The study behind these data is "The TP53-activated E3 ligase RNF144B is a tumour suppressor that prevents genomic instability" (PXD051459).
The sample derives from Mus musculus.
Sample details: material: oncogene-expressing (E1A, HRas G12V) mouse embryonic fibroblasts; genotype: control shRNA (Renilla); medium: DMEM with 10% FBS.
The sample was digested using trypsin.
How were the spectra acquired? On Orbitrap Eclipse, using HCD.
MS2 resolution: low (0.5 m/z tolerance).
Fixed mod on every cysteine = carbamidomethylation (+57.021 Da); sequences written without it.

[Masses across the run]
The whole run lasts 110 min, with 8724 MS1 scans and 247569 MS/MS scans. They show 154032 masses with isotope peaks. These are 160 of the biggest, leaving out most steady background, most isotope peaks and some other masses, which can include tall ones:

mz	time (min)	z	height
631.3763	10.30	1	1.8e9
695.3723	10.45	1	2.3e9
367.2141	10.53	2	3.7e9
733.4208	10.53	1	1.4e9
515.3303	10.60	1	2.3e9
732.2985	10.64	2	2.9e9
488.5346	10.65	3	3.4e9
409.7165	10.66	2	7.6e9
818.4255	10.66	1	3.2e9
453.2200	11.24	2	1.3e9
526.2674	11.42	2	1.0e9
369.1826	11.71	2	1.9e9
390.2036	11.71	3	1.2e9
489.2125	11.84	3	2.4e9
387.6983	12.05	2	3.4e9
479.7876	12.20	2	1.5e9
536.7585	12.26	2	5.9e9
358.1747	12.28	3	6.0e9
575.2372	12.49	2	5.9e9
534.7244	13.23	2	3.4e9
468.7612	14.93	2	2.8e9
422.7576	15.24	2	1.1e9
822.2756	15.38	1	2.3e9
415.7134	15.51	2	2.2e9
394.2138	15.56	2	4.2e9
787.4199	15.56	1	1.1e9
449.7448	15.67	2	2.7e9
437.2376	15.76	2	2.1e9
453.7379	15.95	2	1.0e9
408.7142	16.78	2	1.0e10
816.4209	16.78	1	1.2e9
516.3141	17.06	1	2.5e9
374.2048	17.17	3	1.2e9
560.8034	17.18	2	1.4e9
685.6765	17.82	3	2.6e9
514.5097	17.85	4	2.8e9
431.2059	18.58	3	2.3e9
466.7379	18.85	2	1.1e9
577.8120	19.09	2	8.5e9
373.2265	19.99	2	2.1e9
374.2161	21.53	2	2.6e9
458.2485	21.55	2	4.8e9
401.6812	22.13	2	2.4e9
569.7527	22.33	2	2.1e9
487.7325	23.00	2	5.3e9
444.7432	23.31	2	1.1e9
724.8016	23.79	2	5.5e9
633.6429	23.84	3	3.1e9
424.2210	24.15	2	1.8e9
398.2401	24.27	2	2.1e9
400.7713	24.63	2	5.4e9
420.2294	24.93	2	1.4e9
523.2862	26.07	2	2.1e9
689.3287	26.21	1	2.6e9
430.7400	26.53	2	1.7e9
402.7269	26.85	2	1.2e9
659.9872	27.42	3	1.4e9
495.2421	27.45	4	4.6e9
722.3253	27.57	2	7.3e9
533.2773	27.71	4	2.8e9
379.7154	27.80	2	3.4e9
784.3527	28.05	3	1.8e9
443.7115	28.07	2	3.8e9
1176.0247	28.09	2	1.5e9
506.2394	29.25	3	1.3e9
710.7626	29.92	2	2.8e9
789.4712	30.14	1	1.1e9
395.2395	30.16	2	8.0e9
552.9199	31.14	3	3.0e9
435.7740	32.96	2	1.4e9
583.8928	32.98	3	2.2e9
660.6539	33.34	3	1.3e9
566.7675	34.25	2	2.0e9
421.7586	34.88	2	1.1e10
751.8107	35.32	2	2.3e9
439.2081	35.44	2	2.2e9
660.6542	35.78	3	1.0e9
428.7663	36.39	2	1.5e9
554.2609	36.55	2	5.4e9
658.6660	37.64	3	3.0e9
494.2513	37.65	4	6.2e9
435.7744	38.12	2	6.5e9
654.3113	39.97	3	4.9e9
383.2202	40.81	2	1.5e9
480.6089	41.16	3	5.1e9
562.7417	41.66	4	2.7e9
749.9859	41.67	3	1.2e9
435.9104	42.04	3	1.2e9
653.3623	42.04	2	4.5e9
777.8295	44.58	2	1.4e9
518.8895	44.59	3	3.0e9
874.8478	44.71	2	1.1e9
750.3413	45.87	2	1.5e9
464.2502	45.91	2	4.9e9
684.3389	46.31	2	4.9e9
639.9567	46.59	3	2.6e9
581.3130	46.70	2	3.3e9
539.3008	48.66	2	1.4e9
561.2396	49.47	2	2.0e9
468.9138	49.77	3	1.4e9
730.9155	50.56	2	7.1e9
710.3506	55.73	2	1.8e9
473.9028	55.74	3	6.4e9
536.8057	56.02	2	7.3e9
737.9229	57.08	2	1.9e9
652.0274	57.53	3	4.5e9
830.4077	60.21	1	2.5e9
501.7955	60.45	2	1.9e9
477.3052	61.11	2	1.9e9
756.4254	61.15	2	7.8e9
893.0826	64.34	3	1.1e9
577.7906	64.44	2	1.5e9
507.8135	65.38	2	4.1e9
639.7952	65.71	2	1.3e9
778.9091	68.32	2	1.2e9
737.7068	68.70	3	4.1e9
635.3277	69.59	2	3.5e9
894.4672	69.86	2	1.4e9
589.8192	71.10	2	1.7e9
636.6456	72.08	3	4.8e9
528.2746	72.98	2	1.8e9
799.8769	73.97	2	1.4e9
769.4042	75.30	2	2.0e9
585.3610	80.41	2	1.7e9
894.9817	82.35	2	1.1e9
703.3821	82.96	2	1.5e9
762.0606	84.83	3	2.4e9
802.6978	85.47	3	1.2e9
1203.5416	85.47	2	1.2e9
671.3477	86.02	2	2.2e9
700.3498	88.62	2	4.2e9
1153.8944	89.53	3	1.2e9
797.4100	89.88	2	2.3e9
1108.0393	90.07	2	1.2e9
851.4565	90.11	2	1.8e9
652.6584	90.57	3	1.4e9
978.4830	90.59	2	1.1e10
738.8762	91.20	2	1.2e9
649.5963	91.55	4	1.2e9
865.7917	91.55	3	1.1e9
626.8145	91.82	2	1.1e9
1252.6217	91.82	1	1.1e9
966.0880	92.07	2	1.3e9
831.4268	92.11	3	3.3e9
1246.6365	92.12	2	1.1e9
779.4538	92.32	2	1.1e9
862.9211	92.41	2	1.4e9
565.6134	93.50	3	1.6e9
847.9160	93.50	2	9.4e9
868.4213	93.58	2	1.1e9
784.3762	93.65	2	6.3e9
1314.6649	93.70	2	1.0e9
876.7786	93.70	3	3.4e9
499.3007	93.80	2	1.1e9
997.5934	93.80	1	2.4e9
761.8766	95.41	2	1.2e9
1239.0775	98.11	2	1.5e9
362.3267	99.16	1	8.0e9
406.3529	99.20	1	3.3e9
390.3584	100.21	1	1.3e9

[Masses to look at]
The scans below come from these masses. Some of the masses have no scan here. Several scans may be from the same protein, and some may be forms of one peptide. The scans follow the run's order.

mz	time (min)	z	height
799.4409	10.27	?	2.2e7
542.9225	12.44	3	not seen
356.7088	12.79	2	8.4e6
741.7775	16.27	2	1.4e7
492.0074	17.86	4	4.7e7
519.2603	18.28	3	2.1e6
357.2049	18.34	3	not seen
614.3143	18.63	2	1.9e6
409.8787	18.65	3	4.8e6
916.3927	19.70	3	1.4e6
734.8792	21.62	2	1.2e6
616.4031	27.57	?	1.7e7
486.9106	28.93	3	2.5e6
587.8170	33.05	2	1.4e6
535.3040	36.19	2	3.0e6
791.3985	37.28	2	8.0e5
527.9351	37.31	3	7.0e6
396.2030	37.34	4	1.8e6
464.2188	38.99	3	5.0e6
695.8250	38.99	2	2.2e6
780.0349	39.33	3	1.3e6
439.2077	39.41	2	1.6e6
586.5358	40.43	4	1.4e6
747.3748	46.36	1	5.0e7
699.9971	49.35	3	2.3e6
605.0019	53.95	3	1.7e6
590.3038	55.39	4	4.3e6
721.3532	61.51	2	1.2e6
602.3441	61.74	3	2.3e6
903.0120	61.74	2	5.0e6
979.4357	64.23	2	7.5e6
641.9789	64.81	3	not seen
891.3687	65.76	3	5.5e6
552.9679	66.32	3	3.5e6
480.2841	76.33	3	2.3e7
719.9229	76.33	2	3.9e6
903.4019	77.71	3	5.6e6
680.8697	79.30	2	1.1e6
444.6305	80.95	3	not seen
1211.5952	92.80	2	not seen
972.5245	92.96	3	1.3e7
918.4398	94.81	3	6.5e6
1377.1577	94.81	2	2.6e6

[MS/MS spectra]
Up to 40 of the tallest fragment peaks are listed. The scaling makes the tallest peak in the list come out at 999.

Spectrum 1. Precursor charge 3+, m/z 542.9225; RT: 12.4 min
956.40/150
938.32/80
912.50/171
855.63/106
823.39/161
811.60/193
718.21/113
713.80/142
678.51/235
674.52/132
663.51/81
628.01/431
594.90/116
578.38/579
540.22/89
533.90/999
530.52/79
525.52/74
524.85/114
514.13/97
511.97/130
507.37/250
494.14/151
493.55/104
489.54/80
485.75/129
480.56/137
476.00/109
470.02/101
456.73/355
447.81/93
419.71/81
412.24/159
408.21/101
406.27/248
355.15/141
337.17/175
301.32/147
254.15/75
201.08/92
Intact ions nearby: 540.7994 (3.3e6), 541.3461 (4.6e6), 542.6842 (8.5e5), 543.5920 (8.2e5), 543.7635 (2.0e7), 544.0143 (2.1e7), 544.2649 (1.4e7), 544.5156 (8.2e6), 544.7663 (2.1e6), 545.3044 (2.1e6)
Best hit: EAATVAQTHGPCQEK (0.99)
Annotation: 718.21 [y6], 956.40 [y8], 578.38 [y10^2], 628.01 [y11^2], 678.51 [y12^2], 713.80 [y13^2], 201.08 [b2], 938.32 [y8-18], 533.90 [y9-18^2], 254.15 [b3-18], 355.15 [b4-18]

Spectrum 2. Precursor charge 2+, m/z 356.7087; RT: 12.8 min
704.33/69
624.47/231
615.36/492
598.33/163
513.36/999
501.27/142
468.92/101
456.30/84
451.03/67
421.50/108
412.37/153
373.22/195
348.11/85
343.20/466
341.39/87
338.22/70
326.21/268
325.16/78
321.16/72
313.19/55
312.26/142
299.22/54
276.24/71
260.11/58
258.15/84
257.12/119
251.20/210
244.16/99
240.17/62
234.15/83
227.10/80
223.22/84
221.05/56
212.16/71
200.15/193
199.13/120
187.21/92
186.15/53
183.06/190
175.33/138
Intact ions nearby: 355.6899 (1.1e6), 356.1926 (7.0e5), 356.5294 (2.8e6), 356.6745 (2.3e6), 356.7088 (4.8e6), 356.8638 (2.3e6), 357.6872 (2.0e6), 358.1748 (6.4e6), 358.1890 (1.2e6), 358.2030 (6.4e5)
Best hit: AQGIPAR (0.99)
Annotation: 343.20 [y3], 456.30 [y4], 513.36 [y5], 321.16 [y6^2], 200.15 [b2], 257.12 [b3], 325.16 [y3-18], 326.21 [y3-17], 183.06 [b2-17], 240.17 [b3-17]

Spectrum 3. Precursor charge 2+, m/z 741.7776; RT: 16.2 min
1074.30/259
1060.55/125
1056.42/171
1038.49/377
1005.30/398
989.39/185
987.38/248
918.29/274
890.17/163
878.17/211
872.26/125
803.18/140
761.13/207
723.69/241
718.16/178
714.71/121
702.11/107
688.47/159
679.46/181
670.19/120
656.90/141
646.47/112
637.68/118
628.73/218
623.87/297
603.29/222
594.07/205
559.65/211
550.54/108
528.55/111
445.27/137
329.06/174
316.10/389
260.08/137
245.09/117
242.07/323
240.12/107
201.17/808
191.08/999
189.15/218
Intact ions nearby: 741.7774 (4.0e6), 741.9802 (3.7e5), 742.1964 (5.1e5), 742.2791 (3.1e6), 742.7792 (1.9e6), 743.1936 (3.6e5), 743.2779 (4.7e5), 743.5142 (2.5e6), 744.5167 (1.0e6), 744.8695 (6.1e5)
Best hit: SLDECCHSESSTA (0.99)
Annotation: 191.08 [y2], 718.16 [y7], 878.17 [y8], 1038.49 [y9], 201.17 [b2], 316.10 [b3], 445.27 [b4], 989.39 [b8], 603.29 [b10^2], 260.08 [y3-18]

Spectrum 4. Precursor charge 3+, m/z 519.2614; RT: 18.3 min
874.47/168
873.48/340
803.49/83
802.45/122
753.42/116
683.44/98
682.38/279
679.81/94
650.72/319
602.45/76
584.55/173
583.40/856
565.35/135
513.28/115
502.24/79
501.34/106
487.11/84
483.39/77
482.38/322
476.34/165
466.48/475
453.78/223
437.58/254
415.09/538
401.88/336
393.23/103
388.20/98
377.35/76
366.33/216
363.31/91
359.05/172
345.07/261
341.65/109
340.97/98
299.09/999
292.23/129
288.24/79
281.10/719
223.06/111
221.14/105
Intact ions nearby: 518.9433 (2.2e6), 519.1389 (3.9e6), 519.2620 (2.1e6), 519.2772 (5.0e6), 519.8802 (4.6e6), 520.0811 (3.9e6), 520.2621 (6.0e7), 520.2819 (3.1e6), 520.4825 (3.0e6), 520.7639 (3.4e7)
Best hit: ASYFFDAAKLMYK as its M+1 isotope (0.50)
Annotation: 221.14 [y3^2], 682.38 [y5], 753.42 [y6], 377.35 [y6^2], 466.48 [y11^3], 366.33 [b6^2], 802.45 [b7], 401.88 [b7^2], 873.48 [b8], 437.58 [b8^2], 501.34 [b9^2], 292.23 [y2-18], 513.28 [p-18^3], 683.44 [y5 M+1], 874.47 [b8 M+1]

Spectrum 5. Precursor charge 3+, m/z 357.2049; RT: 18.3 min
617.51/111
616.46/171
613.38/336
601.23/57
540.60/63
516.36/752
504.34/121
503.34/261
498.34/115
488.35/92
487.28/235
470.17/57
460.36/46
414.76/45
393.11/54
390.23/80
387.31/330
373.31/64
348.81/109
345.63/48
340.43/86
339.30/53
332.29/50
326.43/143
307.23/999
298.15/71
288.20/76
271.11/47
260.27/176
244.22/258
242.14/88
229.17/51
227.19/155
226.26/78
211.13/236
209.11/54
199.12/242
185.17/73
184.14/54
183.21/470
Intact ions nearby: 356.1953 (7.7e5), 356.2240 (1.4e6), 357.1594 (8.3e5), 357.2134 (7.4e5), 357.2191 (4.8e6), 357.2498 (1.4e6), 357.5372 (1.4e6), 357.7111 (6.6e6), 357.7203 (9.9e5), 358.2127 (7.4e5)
Best hit: AATENIPVVR (0.90)
Annotation: 487.28 [b5], 244.22 [b3 or b5^2], 488.35 [b5 M+1]

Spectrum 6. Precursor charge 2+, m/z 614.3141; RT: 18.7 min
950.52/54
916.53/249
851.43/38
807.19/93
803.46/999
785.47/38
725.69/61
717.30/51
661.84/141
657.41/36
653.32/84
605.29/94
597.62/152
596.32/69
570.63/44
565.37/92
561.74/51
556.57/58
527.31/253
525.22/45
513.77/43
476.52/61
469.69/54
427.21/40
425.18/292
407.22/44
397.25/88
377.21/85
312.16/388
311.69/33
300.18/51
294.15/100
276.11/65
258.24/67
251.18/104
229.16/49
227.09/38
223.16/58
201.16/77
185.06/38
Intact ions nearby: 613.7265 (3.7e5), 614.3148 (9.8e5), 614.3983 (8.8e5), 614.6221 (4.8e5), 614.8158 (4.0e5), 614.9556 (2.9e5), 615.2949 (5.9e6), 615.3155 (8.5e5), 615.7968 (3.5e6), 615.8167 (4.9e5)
Best hit: SSHLPTEVTEK (0.99)
Annotation: 276.11 [y2], 377.21 [y3], 803.46 [y7], 916.53 [y8], 527.31 [y9^2], 312.16 [b3], 425.18 [b4], 851.43 [b8], 258.24 [y2-18], 785.47 [y7-18], 294.15 [b3-18], 407.22 [b4-18], 397.25 [a4]

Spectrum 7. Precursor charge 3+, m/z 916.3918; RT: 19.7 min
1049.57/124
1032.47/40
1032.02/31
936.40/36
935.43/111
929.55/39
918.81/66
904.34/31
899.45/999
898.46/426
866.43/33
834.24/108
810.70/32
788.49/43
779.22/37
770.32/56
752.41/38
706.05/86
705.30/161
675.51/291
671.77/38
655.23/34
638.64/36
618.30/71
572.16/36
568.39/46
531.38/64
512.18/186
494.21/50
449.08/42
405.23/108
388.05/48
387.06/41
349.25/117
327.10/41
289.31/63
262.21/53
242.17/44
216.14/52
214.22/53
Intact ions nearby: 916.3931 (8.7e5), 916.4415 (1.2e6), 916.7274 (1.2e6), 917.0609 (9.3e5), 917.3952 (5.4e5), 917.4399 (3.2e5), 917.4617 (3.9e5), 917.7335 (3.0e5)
Best hit: QSSYGQQSYNNQGQQNTESSGGQGGR (0.90)
Annotation: 289.31 [y3], 531.38 [y6], 618.30 [y7], 705.30 [y8], 834.24 [y9], 935.43 [y10], 1049.57 [y11], 216.14 [b2], 779.22 [b7], 866.43 [b8], 214.22 [y2-18], 1032.47 [y11-17], 936.40 [y10 M+1]

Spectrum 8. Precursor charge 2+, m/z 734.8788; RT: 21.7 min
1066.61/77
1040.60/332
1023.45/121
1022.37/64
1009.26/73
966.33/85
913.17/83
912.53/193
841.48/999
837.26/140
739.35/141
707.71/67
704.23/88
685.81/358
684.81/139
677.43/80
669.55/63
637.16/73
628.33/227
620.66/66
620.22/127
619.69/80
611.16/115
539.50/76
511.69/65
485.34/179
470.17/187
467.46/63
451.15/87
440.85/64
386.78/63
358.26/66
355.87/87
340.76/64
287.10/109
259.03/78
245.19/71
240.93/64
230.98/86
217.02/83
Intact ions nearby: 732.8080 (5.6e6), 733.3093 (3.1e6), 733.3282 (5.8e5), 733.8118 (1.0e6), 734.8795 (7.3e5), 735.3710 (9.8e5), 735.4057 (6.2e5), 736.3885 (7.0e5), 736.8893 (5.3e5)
Best hit: AASQAQAPTSAPGGVR (0.90)
Annotation: 485.34 [y5], 841.48 [y9], 912.53 [y10], 1040.60 [y11], 620.22 [y13^2], 358.26 [b4], 628.33 [b7], 1023.45 [y11-17]

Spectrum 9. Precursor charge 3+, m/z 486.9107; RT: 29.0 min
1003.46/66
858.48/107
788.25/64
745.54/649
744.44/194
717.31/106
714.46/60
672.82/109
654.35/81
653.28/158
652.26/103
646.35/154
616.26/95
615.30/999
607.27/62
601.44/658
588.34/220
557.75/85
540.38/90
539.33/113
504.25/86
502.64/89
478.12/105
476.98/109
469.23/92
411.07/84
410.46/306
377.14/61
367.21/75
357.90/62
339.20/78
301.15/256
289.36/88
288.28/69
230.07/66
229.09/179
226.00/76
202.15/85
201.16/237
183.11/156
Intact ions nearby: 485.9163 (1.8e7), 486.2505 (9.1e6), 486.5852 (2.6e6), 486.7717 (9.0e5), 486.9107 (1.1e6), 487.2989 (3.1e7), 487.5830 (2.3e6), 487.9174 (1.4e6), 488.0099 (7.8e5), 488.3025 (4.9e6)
Best hit: DRTESGVLPEEAR (0.99)
Annotation: 504.25 [y4], 601.44 [y5], 301.15 [y5^2], 714.46 [y6], 357.90 [y6^2], 672.82 [y12^2], 646.35 [b6], 745.54 [b7], 858.48 [b8], 607.27 [b11^2]

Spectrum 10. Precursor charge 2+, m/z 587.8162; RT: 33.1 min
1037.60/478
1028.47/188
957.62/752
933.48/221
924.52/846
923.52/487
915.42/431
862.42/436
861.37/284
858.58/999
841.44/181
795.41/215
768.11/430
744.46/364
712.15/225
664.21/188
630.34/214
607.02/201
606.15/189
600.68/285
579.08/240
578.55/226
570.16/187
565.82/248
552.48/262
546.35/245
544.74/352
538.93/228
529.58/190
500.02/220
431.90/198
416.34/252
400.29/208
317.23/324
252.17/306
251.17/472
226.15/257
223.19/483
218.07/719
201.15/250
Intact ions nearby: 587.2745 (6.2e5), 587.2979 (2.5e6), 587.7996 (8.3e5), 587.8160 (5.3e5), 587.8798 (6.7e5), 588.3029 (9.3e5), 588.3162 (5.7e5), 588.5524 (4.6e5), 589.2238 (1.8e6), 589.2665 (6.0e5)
Best hit: GCVNNTIVAVK (0.99)
Annotation: 317.23 [y3], 416.34 [y4], 630.34 [y6], 744.46 [y7], 858.58 [y8], 957.62 [y9], 218.07 [b2], 1028.47 [b10], 841.44 [b8-17], 579.08 [p-18^2]

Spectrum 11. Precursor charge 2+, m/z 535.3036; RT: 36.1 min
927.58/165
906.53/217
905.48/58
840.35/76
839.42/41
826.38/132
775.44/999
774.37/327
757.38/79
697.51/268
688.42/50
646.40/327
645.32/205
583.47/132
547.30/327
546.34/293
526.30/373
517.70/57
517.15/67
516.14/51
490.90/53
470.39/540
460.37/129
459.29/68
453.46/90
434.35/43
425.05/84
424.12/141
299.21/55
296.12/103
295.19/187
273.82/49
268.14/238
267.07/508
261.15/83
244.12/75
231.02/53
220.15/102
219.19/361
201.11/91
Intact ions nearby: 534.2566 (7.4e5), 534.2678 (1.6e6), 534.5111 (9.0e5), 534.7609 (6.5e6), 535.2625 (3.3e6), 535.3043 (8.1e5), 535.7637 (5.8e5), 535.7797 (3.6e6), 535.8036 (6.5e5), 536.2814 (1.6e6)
Best hit: AATENIPVVR (0.99)
Annotation: 470.39 [y4], 583.47 [y5], 697.51 [y6], 927.58 [y8], 244.12 [b3], 490.90 [y9-18^2], 459.29 [a5], 526.30 [p-18^2]

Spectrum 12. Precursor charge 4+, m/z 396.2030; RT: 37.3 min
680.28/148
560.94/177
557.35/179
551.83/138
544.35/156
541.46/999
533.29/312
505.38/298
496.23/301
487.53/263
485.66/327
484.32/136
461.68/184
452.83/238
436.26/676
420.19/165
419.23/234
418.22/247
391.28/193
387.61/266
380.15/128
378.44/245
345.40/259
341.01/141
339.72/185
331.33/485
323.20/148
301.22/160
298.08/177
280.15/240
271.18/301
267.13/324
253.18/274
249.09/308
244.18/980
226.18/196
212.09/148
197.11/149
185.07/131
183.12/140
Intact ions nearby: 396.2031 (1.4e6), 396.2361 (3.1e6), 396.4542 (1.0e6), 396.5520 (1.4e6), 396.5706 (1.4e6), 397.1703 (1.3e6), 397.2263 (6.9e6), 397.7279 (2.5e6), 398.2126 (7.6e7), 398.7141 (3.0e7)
Best hit: EHLYHLESELSPK (0.99)
Annotation: 244.18 [y2], 331.33 [y3], 267.13 [b2], 380.15 [b3], 680.28 [b5], 461.68 [b7^2], 505.38 [b8^2], 226.18 [y2-18], 249.09 [b2-18], 496.23 [b8-18^2], 560.94 [b9-18^2]

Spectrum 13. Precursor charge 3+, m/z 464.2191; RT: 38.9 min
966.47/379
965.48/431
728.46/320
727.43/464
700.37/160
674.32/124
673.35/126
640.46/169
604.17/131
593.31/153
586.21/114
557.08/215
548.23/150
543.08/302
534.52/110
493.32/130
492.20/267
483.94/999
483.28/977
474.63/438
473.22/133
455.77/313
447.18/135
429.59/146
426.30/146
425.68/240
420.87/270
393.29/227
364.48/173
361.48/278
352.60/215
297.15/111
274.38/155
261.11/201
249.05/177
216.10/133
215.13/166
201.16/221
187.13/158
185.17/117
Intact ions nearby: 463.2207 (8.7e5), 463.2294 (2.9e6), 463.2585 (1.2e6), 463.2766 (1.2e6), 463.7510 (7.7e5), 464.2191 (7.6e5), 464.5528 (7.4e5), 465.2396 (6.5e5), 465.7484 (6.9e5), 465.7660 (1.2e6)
Best hit: RVHVTQEDFEM (0.99)
Annotation: 393.29 [b3], 492.20 [b4], 593.31 [b5], 297.15 [b5^2], 361.48 [b6^2], 425.68 [b7^2], 965.48 [b8], 483.28 [b8^2], 557.08 [b9^2], 261.11 [y2-18]

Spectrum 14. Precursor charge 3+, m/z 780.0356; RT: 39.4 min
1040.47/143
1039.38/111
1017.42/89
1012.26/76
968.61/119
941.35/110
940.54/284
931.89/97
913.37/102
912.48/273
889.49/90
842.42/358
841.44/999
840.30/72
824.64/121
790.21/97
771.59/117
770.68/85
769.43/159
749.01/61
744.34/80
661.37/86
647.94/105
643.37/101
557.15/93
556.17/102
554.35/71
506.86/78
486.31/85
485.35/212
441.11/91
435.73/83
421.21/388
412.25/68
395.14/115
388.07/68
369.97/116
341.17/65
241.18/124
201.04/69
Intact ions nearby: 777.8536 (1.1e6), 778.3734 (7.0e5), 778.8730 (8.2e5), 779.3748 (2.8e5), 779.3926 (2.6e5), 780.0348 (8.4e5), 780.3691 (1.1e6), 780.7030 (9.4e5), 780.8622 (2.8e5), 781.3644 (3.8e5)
Against scan 8, this peptide measures about 869.34 Da heavier. Recurring here: that scan's y5, y9 and y10.
Best hit: EEEAPGGEAAASQAQAPTSAPGGVR (0.99)
Annotation: 485.35 [y5], 643.37 [y7], 744.34 [y8], 841.44 [y9], 421.21 [y9^2], 912.48 [y10], 940.54 [y21^2], 388.07 [b3], 556.17 [b5], 435.73 [b9^2], 1012.26 [b11], 506.86 [b11^2], 441.11 [b4-18], 1040.47 [y11 or y23^2], 486.31 [y5 M+1], 842.42 [y9 M+1]

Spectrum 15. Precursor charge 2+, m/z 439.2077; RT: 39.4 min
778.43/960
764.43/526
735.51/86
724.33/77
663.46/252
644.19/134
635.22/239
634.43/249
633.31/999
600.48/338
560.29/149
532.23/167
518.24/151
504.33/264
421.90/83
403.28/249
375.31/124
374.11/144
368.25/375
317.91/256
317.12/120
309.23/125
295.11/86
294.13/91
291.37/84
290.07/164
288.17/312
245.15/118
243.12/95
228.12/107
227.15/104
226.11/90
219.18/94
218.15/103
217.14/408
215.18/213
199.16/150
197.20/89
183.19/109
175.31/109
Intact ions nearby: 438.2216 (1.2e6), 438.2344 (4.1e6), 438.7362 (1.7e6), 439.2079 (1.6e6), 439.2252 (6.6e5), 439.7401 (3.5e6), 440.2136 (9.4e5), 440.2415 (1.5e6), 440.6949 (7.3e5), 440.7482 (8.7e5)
Best hit: LMDDLDR (0.90); or MIEEGGNK (0.05)
Another sequence also explains some of the peaks.
Annotation, taking the likeliest candidate: 290.07 [y2], 403.28 [y3], 518.24 [y4], 633.31 [y5], 317.12 [y5^2], 764.43 [y6], 245.15 [b2], 227.15 [b2-18], 217.14 [a2], 560.29 [a5], 634.43 [y5 M+1]

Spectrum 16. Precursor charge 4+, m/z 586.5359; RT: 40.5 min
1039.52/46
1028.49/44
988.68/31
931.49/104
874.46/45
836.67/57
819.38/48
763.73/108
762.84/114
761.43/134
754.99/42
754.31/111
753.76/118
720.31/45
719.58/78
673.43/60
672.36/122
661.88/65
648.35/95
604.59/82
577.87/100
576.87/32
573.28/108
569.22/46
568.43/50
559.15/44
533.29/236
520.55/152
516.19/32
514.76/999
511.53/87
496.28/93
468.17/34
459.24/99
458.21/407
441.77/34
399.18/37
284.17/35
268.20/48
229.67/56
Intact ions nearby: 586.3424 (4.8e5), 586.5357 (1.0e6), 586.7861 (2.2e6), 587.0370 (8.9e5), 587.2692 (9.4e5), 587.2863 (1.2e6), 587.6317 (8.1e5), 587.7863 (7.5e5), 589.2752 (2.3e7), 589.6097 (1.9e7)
Best hit: RKPSVPDTASPADDSFVDPGER (0.90)
Annotation: 458.21 [y4], 229.67 [y4^2], 573.28 [y5], 672.36 [y6], 819.38 [y7], 568.43 [b5], 1039.52 [b10], 520.55 [b10^2], 719.58 [b14^2], 762.84 [b15^2], 836.67 [b16^2], 268.20 [b2-17], 648.35 [b6-17], 511.53 [y9^2 or b10-18^2], 604.59 [b12^2 or y11^2], 754.31 [b15-18^2 or b15-17^2], 459.24 [y4 M+1], 673.43 [y6 M+1]

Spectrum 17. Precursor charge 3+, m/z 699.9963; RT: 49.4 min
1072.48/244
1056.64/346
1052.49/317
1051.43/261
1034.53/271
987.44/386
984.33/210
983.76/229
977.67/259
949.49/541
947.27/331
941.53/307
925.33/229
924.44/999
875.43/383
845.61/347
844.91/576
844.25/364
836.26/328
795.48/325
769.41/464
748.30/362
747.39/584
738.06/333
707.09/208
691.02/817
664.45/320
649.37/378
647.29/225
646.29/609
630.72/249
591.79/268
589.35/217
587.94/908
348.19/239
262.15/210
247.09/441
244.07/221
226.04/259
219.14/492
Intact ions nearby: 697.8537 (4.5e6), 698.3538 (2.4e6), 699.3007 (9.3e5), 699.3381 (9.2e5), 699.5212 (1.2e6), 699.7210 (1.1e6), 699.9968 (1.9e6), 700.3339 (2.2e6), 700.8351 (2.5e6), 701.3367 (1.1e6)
Best hit: HGGLEETAEPQLEASCLEK (0.90)
Annotation: 836.26 [y7], 949.49 [y8], 587.94 [y10^2], 795.48 [b8], 924.44 [b9 or y16^2]

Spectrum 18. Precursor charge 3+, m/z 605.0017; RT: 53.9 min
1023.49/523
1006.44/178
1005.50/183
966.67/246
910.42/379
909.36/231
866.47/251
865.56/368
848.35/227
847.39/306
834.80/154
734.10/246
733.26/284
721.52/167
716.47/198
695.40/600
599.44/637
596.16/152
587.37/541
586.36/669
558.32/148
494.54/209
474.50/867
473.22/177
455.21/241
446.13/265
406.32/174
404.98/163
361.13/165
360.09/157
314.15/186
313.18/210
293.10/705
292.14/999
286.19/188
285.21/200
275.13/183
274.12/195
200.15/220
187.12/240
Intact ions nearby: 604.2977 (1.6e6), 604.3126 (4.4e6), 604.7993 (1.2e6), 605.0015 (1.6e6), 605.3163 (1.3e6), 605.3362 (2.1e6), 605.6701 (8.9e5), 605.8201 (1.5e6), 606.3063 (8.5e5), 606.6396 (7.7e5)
Best hit: RAGGLMFNTGIGQHILK (0.99)
Annotation: 187.12 [y3^2], 695.40 [y6], 404.98 [y7^2], 865.56 [y8], 966.67 [y9], 361.13 [y10^3], 285.21 [b3], 455.21 [b5], 586.36 [b6], 733.26 [b7], 847.39 [b8], 474.50 [b9^2], 1005.50 [b10], 200.15 [a2], 558.32 [a6], 866.47 [y8 M+1]

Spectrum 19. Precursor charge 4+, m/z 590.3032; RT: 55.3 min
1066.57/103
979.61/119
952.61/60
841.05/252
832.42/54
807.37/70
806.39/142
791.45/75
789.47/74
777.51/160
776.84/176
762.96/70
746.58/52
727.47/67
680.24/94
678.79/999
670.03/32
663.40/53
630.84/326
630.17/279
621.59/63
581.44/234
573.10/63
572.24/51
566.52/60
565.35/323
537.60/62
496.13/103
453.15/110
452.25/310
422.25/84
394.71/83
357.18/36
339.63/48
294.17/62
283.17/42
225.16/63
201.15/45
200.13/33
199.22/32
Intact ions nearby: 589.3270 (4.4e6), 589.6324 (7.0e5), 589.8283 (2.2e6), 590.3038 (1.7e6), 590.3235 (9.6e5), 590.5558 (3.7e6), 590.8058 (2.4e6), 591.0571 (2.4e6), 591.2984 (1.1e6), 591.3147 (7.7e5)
Best hit: SHLQDNIQHADPPVQILYNR (0.99)
Annotation: 452.25 [y3], 565.35 [y4], 283.17 [y4^2], 806.39 [y6], 225.16 [b2], 581.44 [b5], 537.60 [b9^2], 573.10 [b10^2], 630.17 [b11^2], 678.79 [b12^2], 727.47 [b13^2], 776.84 [b14^2], 841.05 [b15^2], 789.47 [y6-17], 791.45 [b7-17], 670.03 [b12-18^2], 453.15 [y3 M+1], 566.52 [y4 M+1], 807.37 [y6 M+1]

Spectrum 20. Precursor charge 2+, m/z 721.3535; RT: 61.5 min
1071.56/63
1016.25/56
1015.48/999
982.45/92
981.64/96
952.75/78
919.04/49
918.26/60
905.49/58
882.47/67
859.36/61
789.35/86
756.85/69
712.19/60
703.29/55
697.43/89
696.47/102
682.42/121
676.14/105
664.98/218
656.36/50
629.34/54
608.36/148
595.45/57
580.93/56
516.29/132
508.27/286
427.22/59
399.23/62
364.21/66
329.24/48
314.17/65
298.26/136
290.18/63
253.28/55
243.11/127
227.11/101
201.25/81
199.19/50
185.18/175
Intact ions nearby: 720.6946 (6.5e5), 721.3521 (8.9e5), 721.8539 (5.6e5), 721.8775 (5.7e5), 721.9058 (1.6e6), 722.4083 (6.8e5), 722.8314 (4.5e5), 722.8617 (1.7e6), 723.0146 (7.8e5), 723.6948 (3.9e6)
Best hit: ALLEPELCPEDR (0.99)
Annotation: 290.18 [y2], 516.29 [y4], 789.35 [y6], 1015.48 [y8], 508.27 [y8^2], 629.34 [y10^2], 185.18 [b2], 298.26 [b3], 427.22 [b4], 399.23 [a4]

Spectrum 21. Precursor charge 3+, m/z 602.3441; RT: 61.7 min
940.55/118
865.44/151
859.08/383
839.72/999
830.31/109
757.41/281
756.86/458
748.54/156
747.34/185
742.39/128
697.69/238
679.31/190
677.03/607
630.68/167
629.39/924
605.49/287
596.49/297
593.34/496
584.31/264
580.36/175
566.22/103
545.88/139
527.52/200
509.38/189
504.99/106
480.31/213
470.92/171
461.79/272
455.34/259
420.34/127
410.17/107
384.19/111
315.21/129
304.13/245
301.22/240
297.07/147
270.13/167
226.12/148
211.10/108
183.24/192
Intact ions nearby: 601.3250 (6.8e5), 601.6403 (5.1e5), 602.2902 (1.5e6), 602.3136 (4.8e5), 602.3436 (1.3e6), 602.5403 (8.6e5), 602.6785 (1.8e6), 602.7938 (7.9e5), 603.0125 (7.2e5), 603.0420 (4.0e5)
Best hit: PQALVTSPATPLPAGSGIK (0.99)
Annotation: 629.39 [y7], 742.39 [y8], 839.72 [y9], 420.34 [y9^2], 940.55 [y10], 470.92 [y10^2], 226.12 [b2], 410.17 [b4], 509.38 [b5], 697.69 [b7], 865.44 [b9], 830.31 [b18^2], 596.49 [p-18^3]

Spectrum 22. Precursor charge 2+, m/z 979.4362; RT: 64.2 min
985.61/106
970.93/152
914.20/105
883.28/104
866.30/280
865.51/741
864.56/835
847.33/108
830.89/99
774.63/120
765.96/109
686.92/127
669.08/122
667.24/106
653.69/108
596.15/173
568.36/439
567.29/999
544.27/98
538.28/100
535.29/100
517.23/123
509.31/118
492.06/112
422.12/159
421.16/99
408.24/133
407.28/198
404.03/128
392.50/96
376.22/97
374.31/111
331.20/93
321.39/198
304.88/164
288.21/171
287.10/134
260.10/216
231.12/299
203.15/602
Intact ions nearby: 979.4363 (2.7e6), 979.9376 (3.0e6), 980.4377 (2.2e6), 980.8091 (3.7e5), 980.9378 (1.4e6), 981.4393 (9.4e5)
Best hit: MVGSCCTSPNPTVCFLK (0.99)
Annotation: 407.28 [y3], 567.29 [y4], 538.28 [y9^2], 914.20 [y16^2], 231.12 [b2], 288.21 [b3], 535.29 [b5], 883.28 [b8], 517.23 [b5-18], 203.15 [a2], 667.24 [a6], 260.10 [a3 or y2], 864.56 [y7 or y15^2], 568.36 [y4 M+1]

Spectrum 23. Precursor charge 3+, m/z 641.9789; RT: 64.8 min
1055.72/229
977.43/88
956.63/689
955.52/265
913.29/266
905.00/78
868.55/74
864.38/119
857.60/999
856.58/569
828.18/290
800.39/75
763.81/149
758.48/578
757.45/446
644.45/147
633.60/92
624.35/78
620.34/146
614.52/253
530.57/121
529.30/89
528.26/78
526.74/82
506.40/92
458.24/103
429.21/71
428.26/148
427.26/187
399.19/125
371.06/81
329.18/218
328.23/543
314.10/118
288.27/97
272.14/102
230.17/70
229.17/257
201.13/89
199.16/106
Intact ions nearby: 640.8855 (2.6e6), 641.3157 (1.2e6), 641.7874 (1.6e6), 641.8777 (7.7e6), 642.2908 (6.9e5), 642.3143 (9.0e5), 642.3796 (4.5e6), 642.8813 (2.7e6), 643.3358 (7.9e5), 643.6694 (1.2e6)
Best hit: VGIEDASQFIEDNPHPR (0.90)
Annotation: 272.14 [y2], 506.40 [y4], 620.34 [y5], 864.38 [y7], 977.43 [y8], 763.81 [y13^2], 828.18 [y14^2], 913.29 [y16^2], 399.19 [b4], 800.39 [b8], 530.57 [b10^2], 758.48 [b14^2]

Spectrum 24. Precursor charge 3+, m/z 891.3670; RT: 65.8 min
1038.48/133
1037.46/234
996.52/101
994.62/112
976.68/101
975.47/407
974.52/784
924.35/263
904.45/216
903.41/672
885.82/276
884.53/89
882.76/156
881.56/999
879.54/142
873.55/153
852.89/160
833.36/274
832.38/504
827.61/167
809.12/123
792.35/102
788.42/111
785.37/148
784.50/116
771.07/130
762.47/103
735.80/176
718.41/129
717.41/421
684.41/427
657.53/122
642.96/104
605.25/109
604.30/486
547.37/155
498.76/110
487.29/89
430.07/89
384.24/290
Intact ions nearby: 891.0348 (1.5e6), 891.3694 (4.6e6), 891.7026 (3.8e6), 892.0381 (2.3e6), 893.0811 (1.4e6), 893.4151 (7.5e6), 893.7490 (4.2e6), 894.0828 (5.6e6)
Best hit: not identified

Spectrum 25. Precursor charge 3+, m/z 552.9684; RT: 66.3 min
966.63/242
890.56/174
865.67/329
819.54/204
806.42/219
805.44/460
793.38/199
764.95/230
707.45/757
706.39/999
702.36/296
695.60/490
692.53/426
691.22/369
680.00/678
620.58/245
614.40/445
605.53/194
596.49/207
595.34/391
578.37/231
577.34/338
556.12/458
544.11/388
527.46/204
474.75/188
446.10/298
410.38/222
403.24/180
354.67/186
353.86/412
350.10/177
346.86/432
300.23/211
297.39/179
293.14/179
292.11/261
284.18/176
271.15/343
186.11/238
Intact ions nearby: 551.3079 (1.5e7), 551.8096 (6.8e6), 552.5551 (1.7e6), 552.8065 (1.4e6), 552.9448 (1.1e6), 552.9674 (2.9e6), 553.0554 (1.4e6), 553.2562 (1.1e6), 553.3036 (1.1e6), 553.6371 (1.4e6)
Compared with scan 18, this peptide measures about 156.10 Da lighter. Shared peaks include scan 18's y6, y8 and y9. Moved by the same mass: that scan's b7 to 577.34 (b6 here), b8 to 691.22 (b7 here).
Best hit: AGGLMFNTGIGQHILK (0.99)
Annotation: 695.60 [y6], 865.67 [y8], 966.63 [y9], 614.40 [y11^2], 680.00 [y12^2], 764.95 [y14^2], 793.38 [y15^2], 186.11 [b3], 577.34 [b6], 691.22 [b7], 620.58 [y5-18], 605.53 [y11-18^2]

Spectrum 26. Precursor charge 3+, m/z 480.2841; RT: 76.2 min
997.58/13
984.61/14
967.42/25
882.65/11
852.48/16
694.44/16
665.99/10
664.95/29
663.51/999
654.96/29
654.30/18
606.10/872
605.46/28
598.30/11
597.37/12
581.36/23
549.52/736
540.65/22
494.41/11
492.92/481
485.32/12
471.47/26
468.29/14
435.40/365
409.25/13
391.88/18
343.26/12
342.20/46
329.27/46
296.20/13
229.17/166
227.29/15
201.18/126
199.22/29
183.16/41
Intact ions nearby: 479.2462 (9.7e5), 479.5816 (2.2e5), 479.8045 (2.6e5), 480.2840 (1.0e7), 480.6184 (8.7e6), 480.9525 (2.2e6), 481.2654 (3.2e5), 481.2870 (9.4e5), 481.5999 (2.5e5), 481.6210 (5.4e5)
Best hit: IDILDSALLRPGR (0.99)
Annotation: 435.40 [y8^2], 984.61 [y9], 492.92 [y9^2], 549.52 [y10^2], 606.10 [y11^2], 663.51 [y12^2], 229.17 [b2], 342.20 [b3], 581.36 [y5-17], 201.18 [a2]

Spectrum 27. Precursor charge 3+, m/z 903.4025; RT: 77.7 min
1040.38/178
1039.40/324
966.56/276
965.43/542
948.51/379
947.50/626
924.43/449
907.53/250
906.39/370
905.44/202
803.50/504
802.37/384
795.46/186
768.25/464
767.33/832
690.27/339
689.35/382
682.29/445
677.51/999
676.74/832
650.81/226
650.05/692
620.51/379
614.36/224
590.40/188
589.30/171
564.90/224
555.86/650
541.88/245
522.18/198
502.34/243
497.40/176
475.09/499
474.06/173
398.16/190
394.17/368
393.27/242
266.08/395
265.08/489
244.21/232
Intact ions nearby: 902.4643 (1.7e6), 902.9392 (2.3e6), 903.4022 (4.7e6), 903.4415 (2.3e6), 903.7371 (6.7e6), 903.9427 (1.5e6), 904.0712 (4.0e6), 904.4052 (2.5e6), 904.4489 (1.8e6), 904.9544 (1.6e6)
Best hit: HQPQEFPTYVEPTN[+0.9840]DEICEAFR (0.98)
Annotation: 393.27 [y3], 522.18 [y4], 682.29 [y5], 795.46 [y6], 398.16 [y6^2], 924.43 [y7], 1039.40 [y8], 676.74 [y11^2], 767.33 [b6], 965.43 [b8], 564.90 [b9^2], 614.36 [b10^2], 768.25 [b6 M+1], 966.56 [b8 M+1], 1040.38 [y8 M+1]

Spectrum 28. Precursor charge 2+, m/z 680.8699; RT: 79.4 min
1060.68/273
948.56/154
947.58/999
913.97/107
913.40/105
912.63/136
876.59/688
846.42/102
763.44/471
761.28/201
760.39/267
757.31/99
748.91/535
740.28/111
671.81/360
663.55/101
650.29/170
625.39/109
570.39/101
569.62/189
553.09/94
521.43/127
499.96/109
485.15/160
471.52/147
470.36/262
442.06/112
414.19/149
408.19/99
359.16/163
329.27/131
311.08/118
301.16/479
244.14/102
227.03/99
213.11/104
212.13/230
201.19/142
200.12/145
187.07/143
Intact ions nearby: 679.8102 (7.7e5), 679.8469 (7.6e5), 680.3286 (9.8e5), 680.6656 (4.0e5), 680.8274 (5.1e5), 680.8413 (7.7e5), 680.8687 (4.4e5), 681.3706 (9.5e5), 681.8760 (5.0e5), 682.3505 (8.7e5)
Best hit: DANIALLELSSSK (0.99)
Annotation: 408.19 [y4], 521.43 [y5], 650.29 [y6], 763.44 [y7], 876.59 [y8], 947.58 [y9], 1060.68 [y10], 187.07 [b2], 301.16 [b3], 414.19 [b4], 485.15 [b5], 671.81 [p-18^2], 948.56 [y9 M+1]

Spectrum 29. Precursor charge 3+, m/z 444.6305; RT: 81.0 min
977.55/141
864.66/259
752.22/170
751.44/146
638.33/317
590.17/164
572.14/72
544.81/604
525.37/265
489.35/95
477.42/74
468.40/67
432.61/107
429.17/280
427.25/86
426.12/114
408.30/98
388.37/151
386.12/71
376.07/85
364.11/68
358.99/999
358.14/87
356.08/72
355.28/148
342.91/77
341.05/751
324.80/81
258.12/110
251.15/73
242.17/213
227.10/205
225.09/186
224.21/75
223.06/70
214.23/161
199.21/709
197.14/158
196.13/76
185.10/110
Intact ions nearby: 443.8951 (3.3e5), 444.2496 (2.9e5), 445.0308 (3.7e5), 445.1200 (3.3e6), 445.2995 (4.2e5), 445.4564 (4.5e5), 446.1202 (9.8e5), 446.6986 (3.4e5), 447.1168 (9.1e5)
Best hit: LIQLLLLHLQK (0.99)
Annotation: 388.37 [y3], 525.37 [y4], 638.33 [y5], 751.44 [y6], 376.07 [y6^2], 251.15 [y6^3], 864.66 [y7], 432.61 [y7^2], 977.55 [y8], 489.35 [y8^2], 227.10 [b2], 355.28 [b3], 468.40 [b4], 258.12 [y2-17], 199.21 [a2]

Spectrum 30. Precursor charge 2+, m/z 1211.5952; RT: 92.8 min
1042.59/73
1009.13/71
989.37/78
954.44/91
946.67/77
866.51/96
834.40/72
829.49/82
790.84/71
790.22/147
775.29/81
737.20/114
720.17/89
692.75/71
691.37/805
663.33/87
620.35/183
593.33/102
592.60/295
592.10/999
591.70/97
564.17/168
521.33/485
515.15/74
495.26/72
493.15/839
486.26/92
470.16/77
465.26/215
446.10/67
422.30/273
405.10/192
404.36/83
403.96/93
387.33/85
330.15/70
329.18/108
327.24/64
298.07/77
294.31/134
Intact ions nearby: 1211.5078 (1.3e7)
Best hit: SLQADTTNTDTALTTLEEALADK (0.60)
Annotation: 446.10 [y4], 775.29 [y7], 989.37 [y9], 954.44 [y18^2], 329.18 [b3], 515.15 [b5]

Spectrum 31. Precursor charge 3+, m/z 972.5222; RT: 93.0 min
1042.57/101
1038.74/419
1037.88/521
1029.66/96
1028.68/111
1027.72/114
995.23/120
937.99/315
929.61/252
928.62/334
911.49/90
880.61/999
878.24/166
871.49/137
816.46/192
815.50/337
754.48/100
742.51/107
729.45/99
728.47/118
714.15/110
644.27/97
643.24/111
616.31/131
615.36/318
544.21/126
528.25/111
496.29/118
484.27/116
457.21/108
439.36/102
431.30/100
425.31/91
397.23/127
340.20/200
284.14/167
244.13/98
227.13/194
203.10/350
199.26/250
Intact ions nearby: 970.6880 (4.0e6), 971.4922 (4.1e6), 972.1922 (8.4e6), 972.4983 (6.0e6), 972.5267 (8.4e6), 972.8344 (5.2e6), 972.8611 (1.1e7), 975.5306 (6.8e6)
Best hit: VVFGPELVSLDPEEQ[+0.9840]FTVLSLSAGRPK (0.70); or VVFGPELVSLDPEEQFTVLSLSAGRPK as its M+1 isotope (0.05)
The 1 Da shift has two readings: isotope or deamidation.
Annotation, taking the likeliest candidate: 244.13 [y2], 457.21 [y4], 528.25 [y5], 615.36 [y6], 728.47 [y7], 815.50 [y8], 928.62 [y9], 1027.72 [y10], 880.61 [y16^2], 937.99 [y17^2], 1037.88 [y19^2], 199.26 [b2], 742.51 [b7], 439.36 [y4-18], 871.49 [y16-18^2], 616.31 [y6 M+1], 816.46 [y8 M+1], 929.61 [y9 M+1]

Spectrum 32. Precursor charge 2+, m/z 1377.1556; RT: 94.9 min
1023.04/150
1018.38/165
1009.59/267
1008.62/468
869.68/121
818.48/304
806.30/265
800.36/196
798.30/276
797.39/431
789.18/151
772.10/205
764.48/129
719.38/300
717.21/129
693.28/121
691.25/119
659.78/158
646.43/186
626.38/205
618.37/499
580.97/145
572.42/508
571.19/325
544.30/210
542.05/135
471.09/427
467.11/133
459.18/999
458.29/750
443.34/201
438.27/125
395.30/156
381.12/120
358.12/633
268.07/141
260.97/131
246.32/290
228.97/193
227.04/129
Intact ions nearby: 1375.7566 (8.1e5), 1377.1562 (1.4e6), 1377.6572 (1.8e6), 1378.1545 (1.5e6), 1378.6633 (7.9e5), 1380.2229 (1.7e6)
Best hit: TPMEIFVCAYFMPASPNPELPDVK (0.90)
Annotation: 246.32 [y2], 458.29 [y4], 571.19 [y5], 797.39 [y7], 1008.62 [y9], 459.18 [b4], 572.42 [b5], 719.38 [b6], 818.48 [b7], 800.36 [b7-18], 544.30 [a5], 691.25 [a6], 798.30 [y7 M+1], 1009.59 [y9 M+1]

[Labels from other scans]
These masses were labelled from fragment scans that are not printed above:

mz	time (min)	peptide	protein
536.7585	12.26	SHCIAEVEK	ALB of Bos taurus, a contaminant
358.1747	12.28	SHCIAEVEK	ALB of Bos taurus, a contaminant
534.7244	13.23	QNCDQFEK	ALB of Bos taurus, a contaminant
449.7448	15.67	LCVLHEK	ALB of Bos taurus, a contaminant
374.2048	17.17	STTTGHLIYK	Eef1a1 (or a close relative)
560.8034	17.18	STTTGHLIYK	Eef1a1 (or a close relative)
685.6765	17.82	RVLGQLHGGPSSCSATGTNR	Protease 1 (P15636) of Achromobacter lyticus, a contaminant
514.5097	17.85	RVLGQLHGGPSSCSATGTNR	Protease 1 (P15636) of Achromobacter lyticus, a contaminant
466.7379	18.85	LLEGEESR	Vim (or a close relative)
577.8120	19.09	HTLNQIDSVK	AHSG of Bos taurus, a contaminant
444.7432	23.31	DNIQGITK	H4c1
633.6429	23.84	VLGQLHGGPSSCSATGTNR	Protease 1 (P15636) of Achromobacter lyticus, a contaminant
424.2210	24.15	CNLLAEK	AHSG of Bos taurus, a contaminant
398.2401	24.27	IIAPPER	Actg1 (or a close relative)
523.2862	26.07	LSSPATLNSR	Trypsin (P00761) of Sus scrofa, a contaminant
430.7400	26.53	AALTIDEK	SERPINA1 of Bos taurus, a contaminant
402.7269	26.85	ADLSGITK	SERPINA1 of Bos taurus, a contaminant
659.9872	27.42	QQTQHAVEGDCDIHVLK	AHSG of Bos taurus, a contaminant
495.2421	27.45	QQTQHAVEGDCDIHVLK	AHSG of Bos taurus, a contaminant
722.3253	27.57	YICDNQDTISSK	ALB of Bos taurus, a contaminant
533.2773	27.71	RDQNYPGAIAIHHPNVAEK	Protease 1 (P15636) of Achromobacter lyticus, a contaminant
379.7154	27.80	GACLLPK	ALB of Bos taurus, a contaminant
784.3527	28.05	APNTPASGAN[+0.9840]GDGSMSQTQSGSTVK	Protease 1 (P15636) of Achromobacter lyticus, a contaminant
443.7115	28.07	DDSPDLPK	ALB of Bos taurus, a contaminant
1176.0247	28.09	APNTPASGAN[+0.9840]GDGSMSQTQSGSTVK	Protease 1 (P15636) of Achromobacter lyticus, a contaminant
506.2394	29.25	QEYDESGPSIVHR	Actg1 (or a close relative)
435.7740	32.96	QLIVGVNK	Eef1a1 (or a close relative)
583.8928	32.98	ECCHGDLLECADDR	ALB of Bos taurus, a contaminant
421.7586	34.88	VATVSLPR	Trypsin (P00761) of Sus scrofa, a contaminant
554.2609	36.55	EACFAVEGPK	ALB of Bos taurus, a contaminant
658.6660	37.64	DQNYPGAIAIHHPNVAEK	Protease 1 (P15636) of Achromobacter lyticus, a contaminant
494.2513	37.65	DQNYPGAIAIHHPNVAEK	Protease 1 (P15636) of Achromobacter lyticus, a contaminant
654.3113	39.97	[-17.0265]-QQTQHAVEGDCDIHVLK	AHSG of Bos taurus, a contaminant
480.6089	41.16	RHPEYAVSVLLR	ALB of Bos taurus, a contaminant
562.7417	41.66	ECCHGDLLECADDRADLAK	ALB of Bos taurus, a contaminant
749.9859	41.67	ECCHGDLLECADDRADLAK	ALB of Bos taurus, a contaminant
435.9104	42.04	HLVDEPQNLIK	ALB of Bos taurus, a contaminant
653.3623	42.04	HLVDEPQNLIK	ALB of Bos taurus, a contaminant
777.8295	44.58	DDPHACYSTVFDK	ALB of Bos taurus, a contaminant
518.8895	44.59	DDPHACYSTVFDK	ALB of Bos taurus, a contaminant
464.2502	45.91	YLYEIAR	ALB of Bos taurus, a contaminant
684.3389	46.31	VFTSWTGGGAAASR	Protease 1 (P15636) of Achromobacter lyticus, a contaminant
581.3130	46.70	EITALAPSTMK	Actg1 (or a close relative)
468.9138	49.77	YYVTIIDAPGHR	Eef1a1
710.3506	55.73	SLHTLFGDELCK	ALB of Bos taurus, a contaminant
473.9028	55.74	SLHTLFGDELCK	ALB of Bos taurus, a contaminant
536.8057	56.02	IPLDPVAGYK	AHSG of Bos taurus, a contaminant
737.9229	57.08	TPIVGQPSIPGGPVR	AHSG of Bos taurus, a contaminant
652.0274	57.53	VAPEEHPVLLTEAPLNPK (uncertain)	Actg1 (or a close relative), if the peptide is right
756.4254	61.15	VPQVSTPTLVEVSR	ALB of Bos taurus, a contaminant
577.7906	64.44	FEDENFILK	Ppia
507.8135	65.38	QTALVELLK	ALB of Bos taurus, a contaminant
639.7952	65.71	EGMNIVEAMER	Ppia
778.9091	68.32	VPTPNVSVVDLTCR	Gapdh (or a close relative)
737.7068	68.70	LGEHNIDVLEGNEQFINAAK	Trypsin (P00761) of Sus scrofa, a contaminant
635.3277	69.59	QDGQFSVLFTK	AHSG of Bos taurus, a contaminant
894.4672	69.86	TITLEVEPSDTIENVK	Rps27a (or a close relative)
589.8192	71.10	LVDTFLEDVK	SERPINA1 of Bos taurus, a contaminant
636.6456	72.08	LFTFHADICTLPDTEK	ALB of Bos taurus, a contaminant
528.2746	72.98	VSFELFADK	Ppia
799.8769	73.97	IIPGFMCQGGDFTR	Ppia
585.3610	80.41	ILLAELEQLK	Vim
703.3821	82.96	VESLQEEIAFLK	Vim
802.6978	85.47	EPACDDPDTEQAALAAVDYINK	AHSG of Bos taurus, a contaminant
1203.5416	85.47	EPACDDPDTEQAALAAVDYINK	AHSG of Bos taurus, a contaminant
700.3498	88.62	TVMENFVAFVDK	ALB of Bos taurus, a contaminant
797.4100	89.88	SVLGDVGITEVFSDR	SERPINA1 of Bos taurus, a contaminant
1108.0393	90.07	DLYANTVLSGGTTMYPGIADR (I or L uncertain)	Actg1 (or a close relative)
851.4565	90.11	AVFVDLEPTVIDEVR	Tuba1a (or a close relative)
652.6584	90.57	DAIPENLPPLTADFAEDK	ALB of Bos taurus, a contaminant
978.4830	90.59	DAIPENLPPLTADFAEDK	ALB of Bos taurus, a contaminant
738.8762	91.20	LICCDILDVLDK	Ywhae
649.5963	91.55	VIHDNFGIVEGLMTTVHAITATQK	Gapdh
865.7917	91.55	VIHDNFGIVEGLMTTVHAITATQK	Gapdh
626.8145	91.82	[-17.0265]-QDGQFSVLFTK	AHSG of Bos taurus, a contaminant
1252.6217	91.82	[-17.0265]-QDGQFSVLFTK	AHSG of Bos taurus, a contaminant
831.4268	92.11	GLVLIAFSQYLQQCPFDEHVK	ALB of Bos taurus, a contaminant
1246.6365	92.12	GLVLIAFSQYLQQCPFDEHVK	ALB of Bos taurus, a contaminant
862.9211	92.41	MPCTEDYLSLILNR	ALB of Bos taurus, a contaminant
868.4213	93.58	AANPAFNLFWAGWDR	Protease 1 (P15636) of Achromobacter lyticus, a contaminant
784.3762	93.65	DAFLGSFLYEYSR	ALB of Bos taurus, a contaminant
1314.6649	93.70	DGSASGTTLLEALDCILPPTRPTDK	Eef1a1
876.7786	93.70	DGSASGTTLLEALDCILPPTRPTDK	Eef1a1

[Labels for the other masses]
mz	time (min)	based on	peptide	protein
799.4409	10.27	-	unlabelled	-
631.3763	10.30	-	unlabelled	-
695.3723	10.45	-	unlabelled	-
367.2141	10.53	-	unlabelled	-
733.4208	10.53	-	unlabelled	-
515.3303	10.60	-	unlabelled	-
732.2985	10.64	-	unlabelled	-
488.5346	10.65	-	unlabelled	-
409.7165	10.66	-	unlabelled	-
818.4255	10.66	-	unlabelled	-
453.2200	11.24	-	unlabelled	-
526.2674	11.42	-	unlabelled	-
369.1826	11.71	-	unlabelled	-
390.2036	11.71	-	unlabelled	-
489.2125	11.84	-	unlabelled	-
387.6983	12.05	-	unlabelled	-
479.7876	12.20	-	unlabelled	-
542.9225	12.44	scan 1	EAATVAQTHGPCQEK	Irak4
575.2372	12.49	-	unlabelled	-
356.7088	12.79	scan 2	AQGIPAR	Cfdp1
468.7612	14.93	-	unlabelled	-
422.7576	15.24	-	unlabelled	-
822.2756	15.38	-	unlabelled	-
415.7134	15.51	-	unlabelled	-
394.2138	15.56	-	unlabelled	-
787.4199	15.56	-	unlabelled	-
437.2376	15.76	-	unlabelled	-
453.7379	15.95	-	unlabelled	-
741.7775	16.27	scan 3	SLDECCHSESSTA	GC of Bos taurus, a contaminant
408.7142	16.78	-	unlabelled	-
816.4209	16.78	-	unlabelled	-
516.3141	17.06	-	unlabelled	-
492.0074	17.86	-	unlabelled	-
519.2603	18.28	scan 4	ASYFFDAAKLMYK as its M+1 isotope (uncertain)	Wdr35, if the peptide is right
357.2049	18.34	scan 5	AATENIPVVR	Cdc73
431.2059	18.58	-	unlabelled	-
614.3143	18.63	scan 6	SSHLPTEVTEK	Map1b
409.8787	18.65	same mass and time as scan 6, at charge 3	SSHLPTEVTEK	Map1b
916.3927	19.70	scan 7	QSSYGQQSYNNQGQQNTESSGGQGGR	Taf15
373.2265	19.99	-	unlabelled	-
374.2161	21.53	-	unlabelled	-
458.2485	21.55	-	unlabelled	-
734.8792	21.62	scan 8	AASQAQAPTSAPGGVR	Pole4
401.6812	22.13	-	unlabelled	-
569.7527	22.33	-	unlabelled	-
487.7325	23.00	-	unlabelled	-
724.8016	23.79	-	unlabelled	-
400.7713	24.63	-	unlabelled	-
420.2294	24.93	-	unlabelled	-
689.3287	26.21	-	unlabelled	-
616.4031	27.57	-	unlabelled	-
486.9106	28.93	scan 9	DRTESGVLPEEAR	Ddx24
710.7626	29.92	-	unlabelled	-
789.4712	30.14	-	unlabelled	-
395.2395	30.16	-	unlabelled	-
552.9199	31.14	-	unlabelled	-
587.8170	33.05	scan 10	GCVNNTIVAVK	Irak4
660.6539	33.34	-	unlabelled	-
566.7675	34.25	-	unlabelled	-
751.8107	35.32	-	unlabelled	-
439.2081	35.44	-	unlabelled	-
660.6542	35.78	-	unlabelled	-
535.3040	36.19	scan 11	AATENIPVVR	Cdc73
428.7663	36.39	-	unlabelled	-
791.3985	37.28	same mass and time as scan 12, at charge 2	EHLYHLESELSPK	Myg1
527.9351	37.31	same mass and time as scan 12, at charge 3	EHLYHLESELSPK	Myg1
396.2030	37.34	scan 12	EHLYHLESELSPK	Myg1
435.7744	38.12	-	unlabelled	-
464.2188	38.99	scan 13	RVHVTQEDFEM	Psmc5
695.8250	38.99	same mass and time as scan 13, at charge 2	RVHVTQEDFEM	Psmc5
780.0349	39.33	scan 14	EEEAPGGEAAASQAQAPTSAPGGVR	Pole4
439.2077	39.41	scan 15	LMDDLDR	-
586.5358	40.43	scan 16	RKPSVPDTASPADDSFVDPGER	Nck1
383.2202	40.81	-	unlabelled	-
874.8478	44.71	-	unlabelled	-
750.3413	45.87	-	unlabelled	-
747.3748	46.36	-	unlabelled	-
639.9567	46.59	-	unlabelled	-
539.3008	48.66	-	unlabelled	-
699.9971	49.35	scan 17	HGGLEETAEPQLEASCLEK	Urb1
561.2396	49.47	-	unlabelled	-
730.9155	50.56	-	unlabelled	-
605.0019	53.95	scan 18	RAGGLMFNTGIGQHILK	Dimt1
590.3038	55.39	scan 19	SHLQDNIQHADPPVQILYNR	Eif3c
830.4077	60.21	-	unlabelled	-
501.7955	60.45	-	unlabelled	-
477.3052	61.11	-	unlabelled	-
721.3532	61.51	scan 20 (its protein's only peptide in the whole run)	ALLEPELCPEDR	Eef1akmt4 (or a close relative) (rests on one peptide)
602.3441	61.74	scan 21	PQALVTSPATPLPAGSGIK	Cfdp1
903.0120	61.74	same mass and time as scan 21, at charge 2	PQALVTSPATPLPAGSGIK	Cfdp1
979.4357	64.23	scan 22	MVGSCCTSPNPTVCFLK	GC of Bos taurus, a contaminant
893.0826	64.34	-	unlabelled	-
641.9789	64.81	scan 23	VGIEDASQFIEDNPHPR	Wdr35
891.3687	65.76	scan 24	unlabelled	-
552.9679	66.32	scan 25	AGGLMFNTGIGQHILK	Dimt1
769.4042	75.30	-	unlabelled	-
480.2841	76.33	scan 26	IDILDSALLRPGR	Psmc5
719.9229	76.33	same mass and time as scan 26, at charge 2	IDILDSALLRPGR	Psmc5
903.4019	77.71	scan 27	HQPQEFPTYVEPTN[+0.9840]DEICEAFR	GC of Bos taurus, a contaminant
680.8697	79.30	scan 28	DANIALLELSSSK	Erc1
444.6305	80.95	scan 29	LIQLLLLHLQK	Ints5
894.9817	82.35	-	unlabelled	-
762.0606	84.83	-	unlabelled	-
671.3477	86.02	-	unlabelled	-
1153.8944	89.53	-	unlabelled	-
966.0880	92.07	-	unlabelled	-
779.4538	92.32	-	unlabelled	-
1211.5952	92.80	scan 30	SLQADTTNTDTALTTLEEALADK (uncertain)	Erc1, if the peptide is right
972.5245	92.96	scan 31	VVFGPELVSLDPEEQ[+0.9840]FTVLSLSAGRPK (uncertain)	Mvp, if the peptide is right
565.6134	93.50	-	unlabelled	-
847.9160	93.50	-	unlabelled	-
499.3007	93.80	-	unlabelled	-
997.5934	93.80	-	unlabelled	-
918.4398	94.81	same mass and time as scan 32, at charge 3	TPMEIFVCAYFMPASPNPELPDVK	GC of Bos taurus, a contaminant
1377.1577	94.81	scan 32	TPMEIFVCAYFMPASPNPELPDVK	GC of Bos taurus, a contaminant
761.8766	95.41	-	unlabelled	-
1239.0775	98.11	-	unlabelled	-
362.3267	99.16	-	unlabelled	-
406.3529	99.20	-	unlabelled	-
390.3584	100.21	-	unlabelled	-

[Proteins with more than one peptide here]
- Scans 1 and 10: 2 peptides of Interleukin-1 receptor-associated kinase 4 (Irak4, Q8R4K2). These scans cover residues 116-130 and 203-213 of its 459 residues.
- Scans 2 and 21: 2 peptides of Craniofacial development protein 1 (Cfdp1, O88271). These scans cover residues 55-61 and 197-215 of its 295 residues.
- Scans 3, 22, 27 and 32: 4 peptides of Vitamin D-binding protein (GC, Q3MHN5, Bos taurus), a common contaminant. These scans cover residues 128-149, 185-201, 303-326 and 370-382 of its 474 residues.
- Scans 8 and 14: 2 peptides of DNA polymerase epsilon subunit 4 (Pole4, Q9CQ36). These scans cover residues 14-38 of its 118 residues.
- Scans 13 and 26: 2 peptides of 26S proteasome regulatory subunit 8 (Psmc5, P62196). These scans cover residues 298-310 and 375-385 of its 406 residues.
- Scans 18 and 25: 2 peptides of Dimethyladenosine transferase (Dimt1, Q9D0D4). These scans cover residues 24-40 of its 313 residues.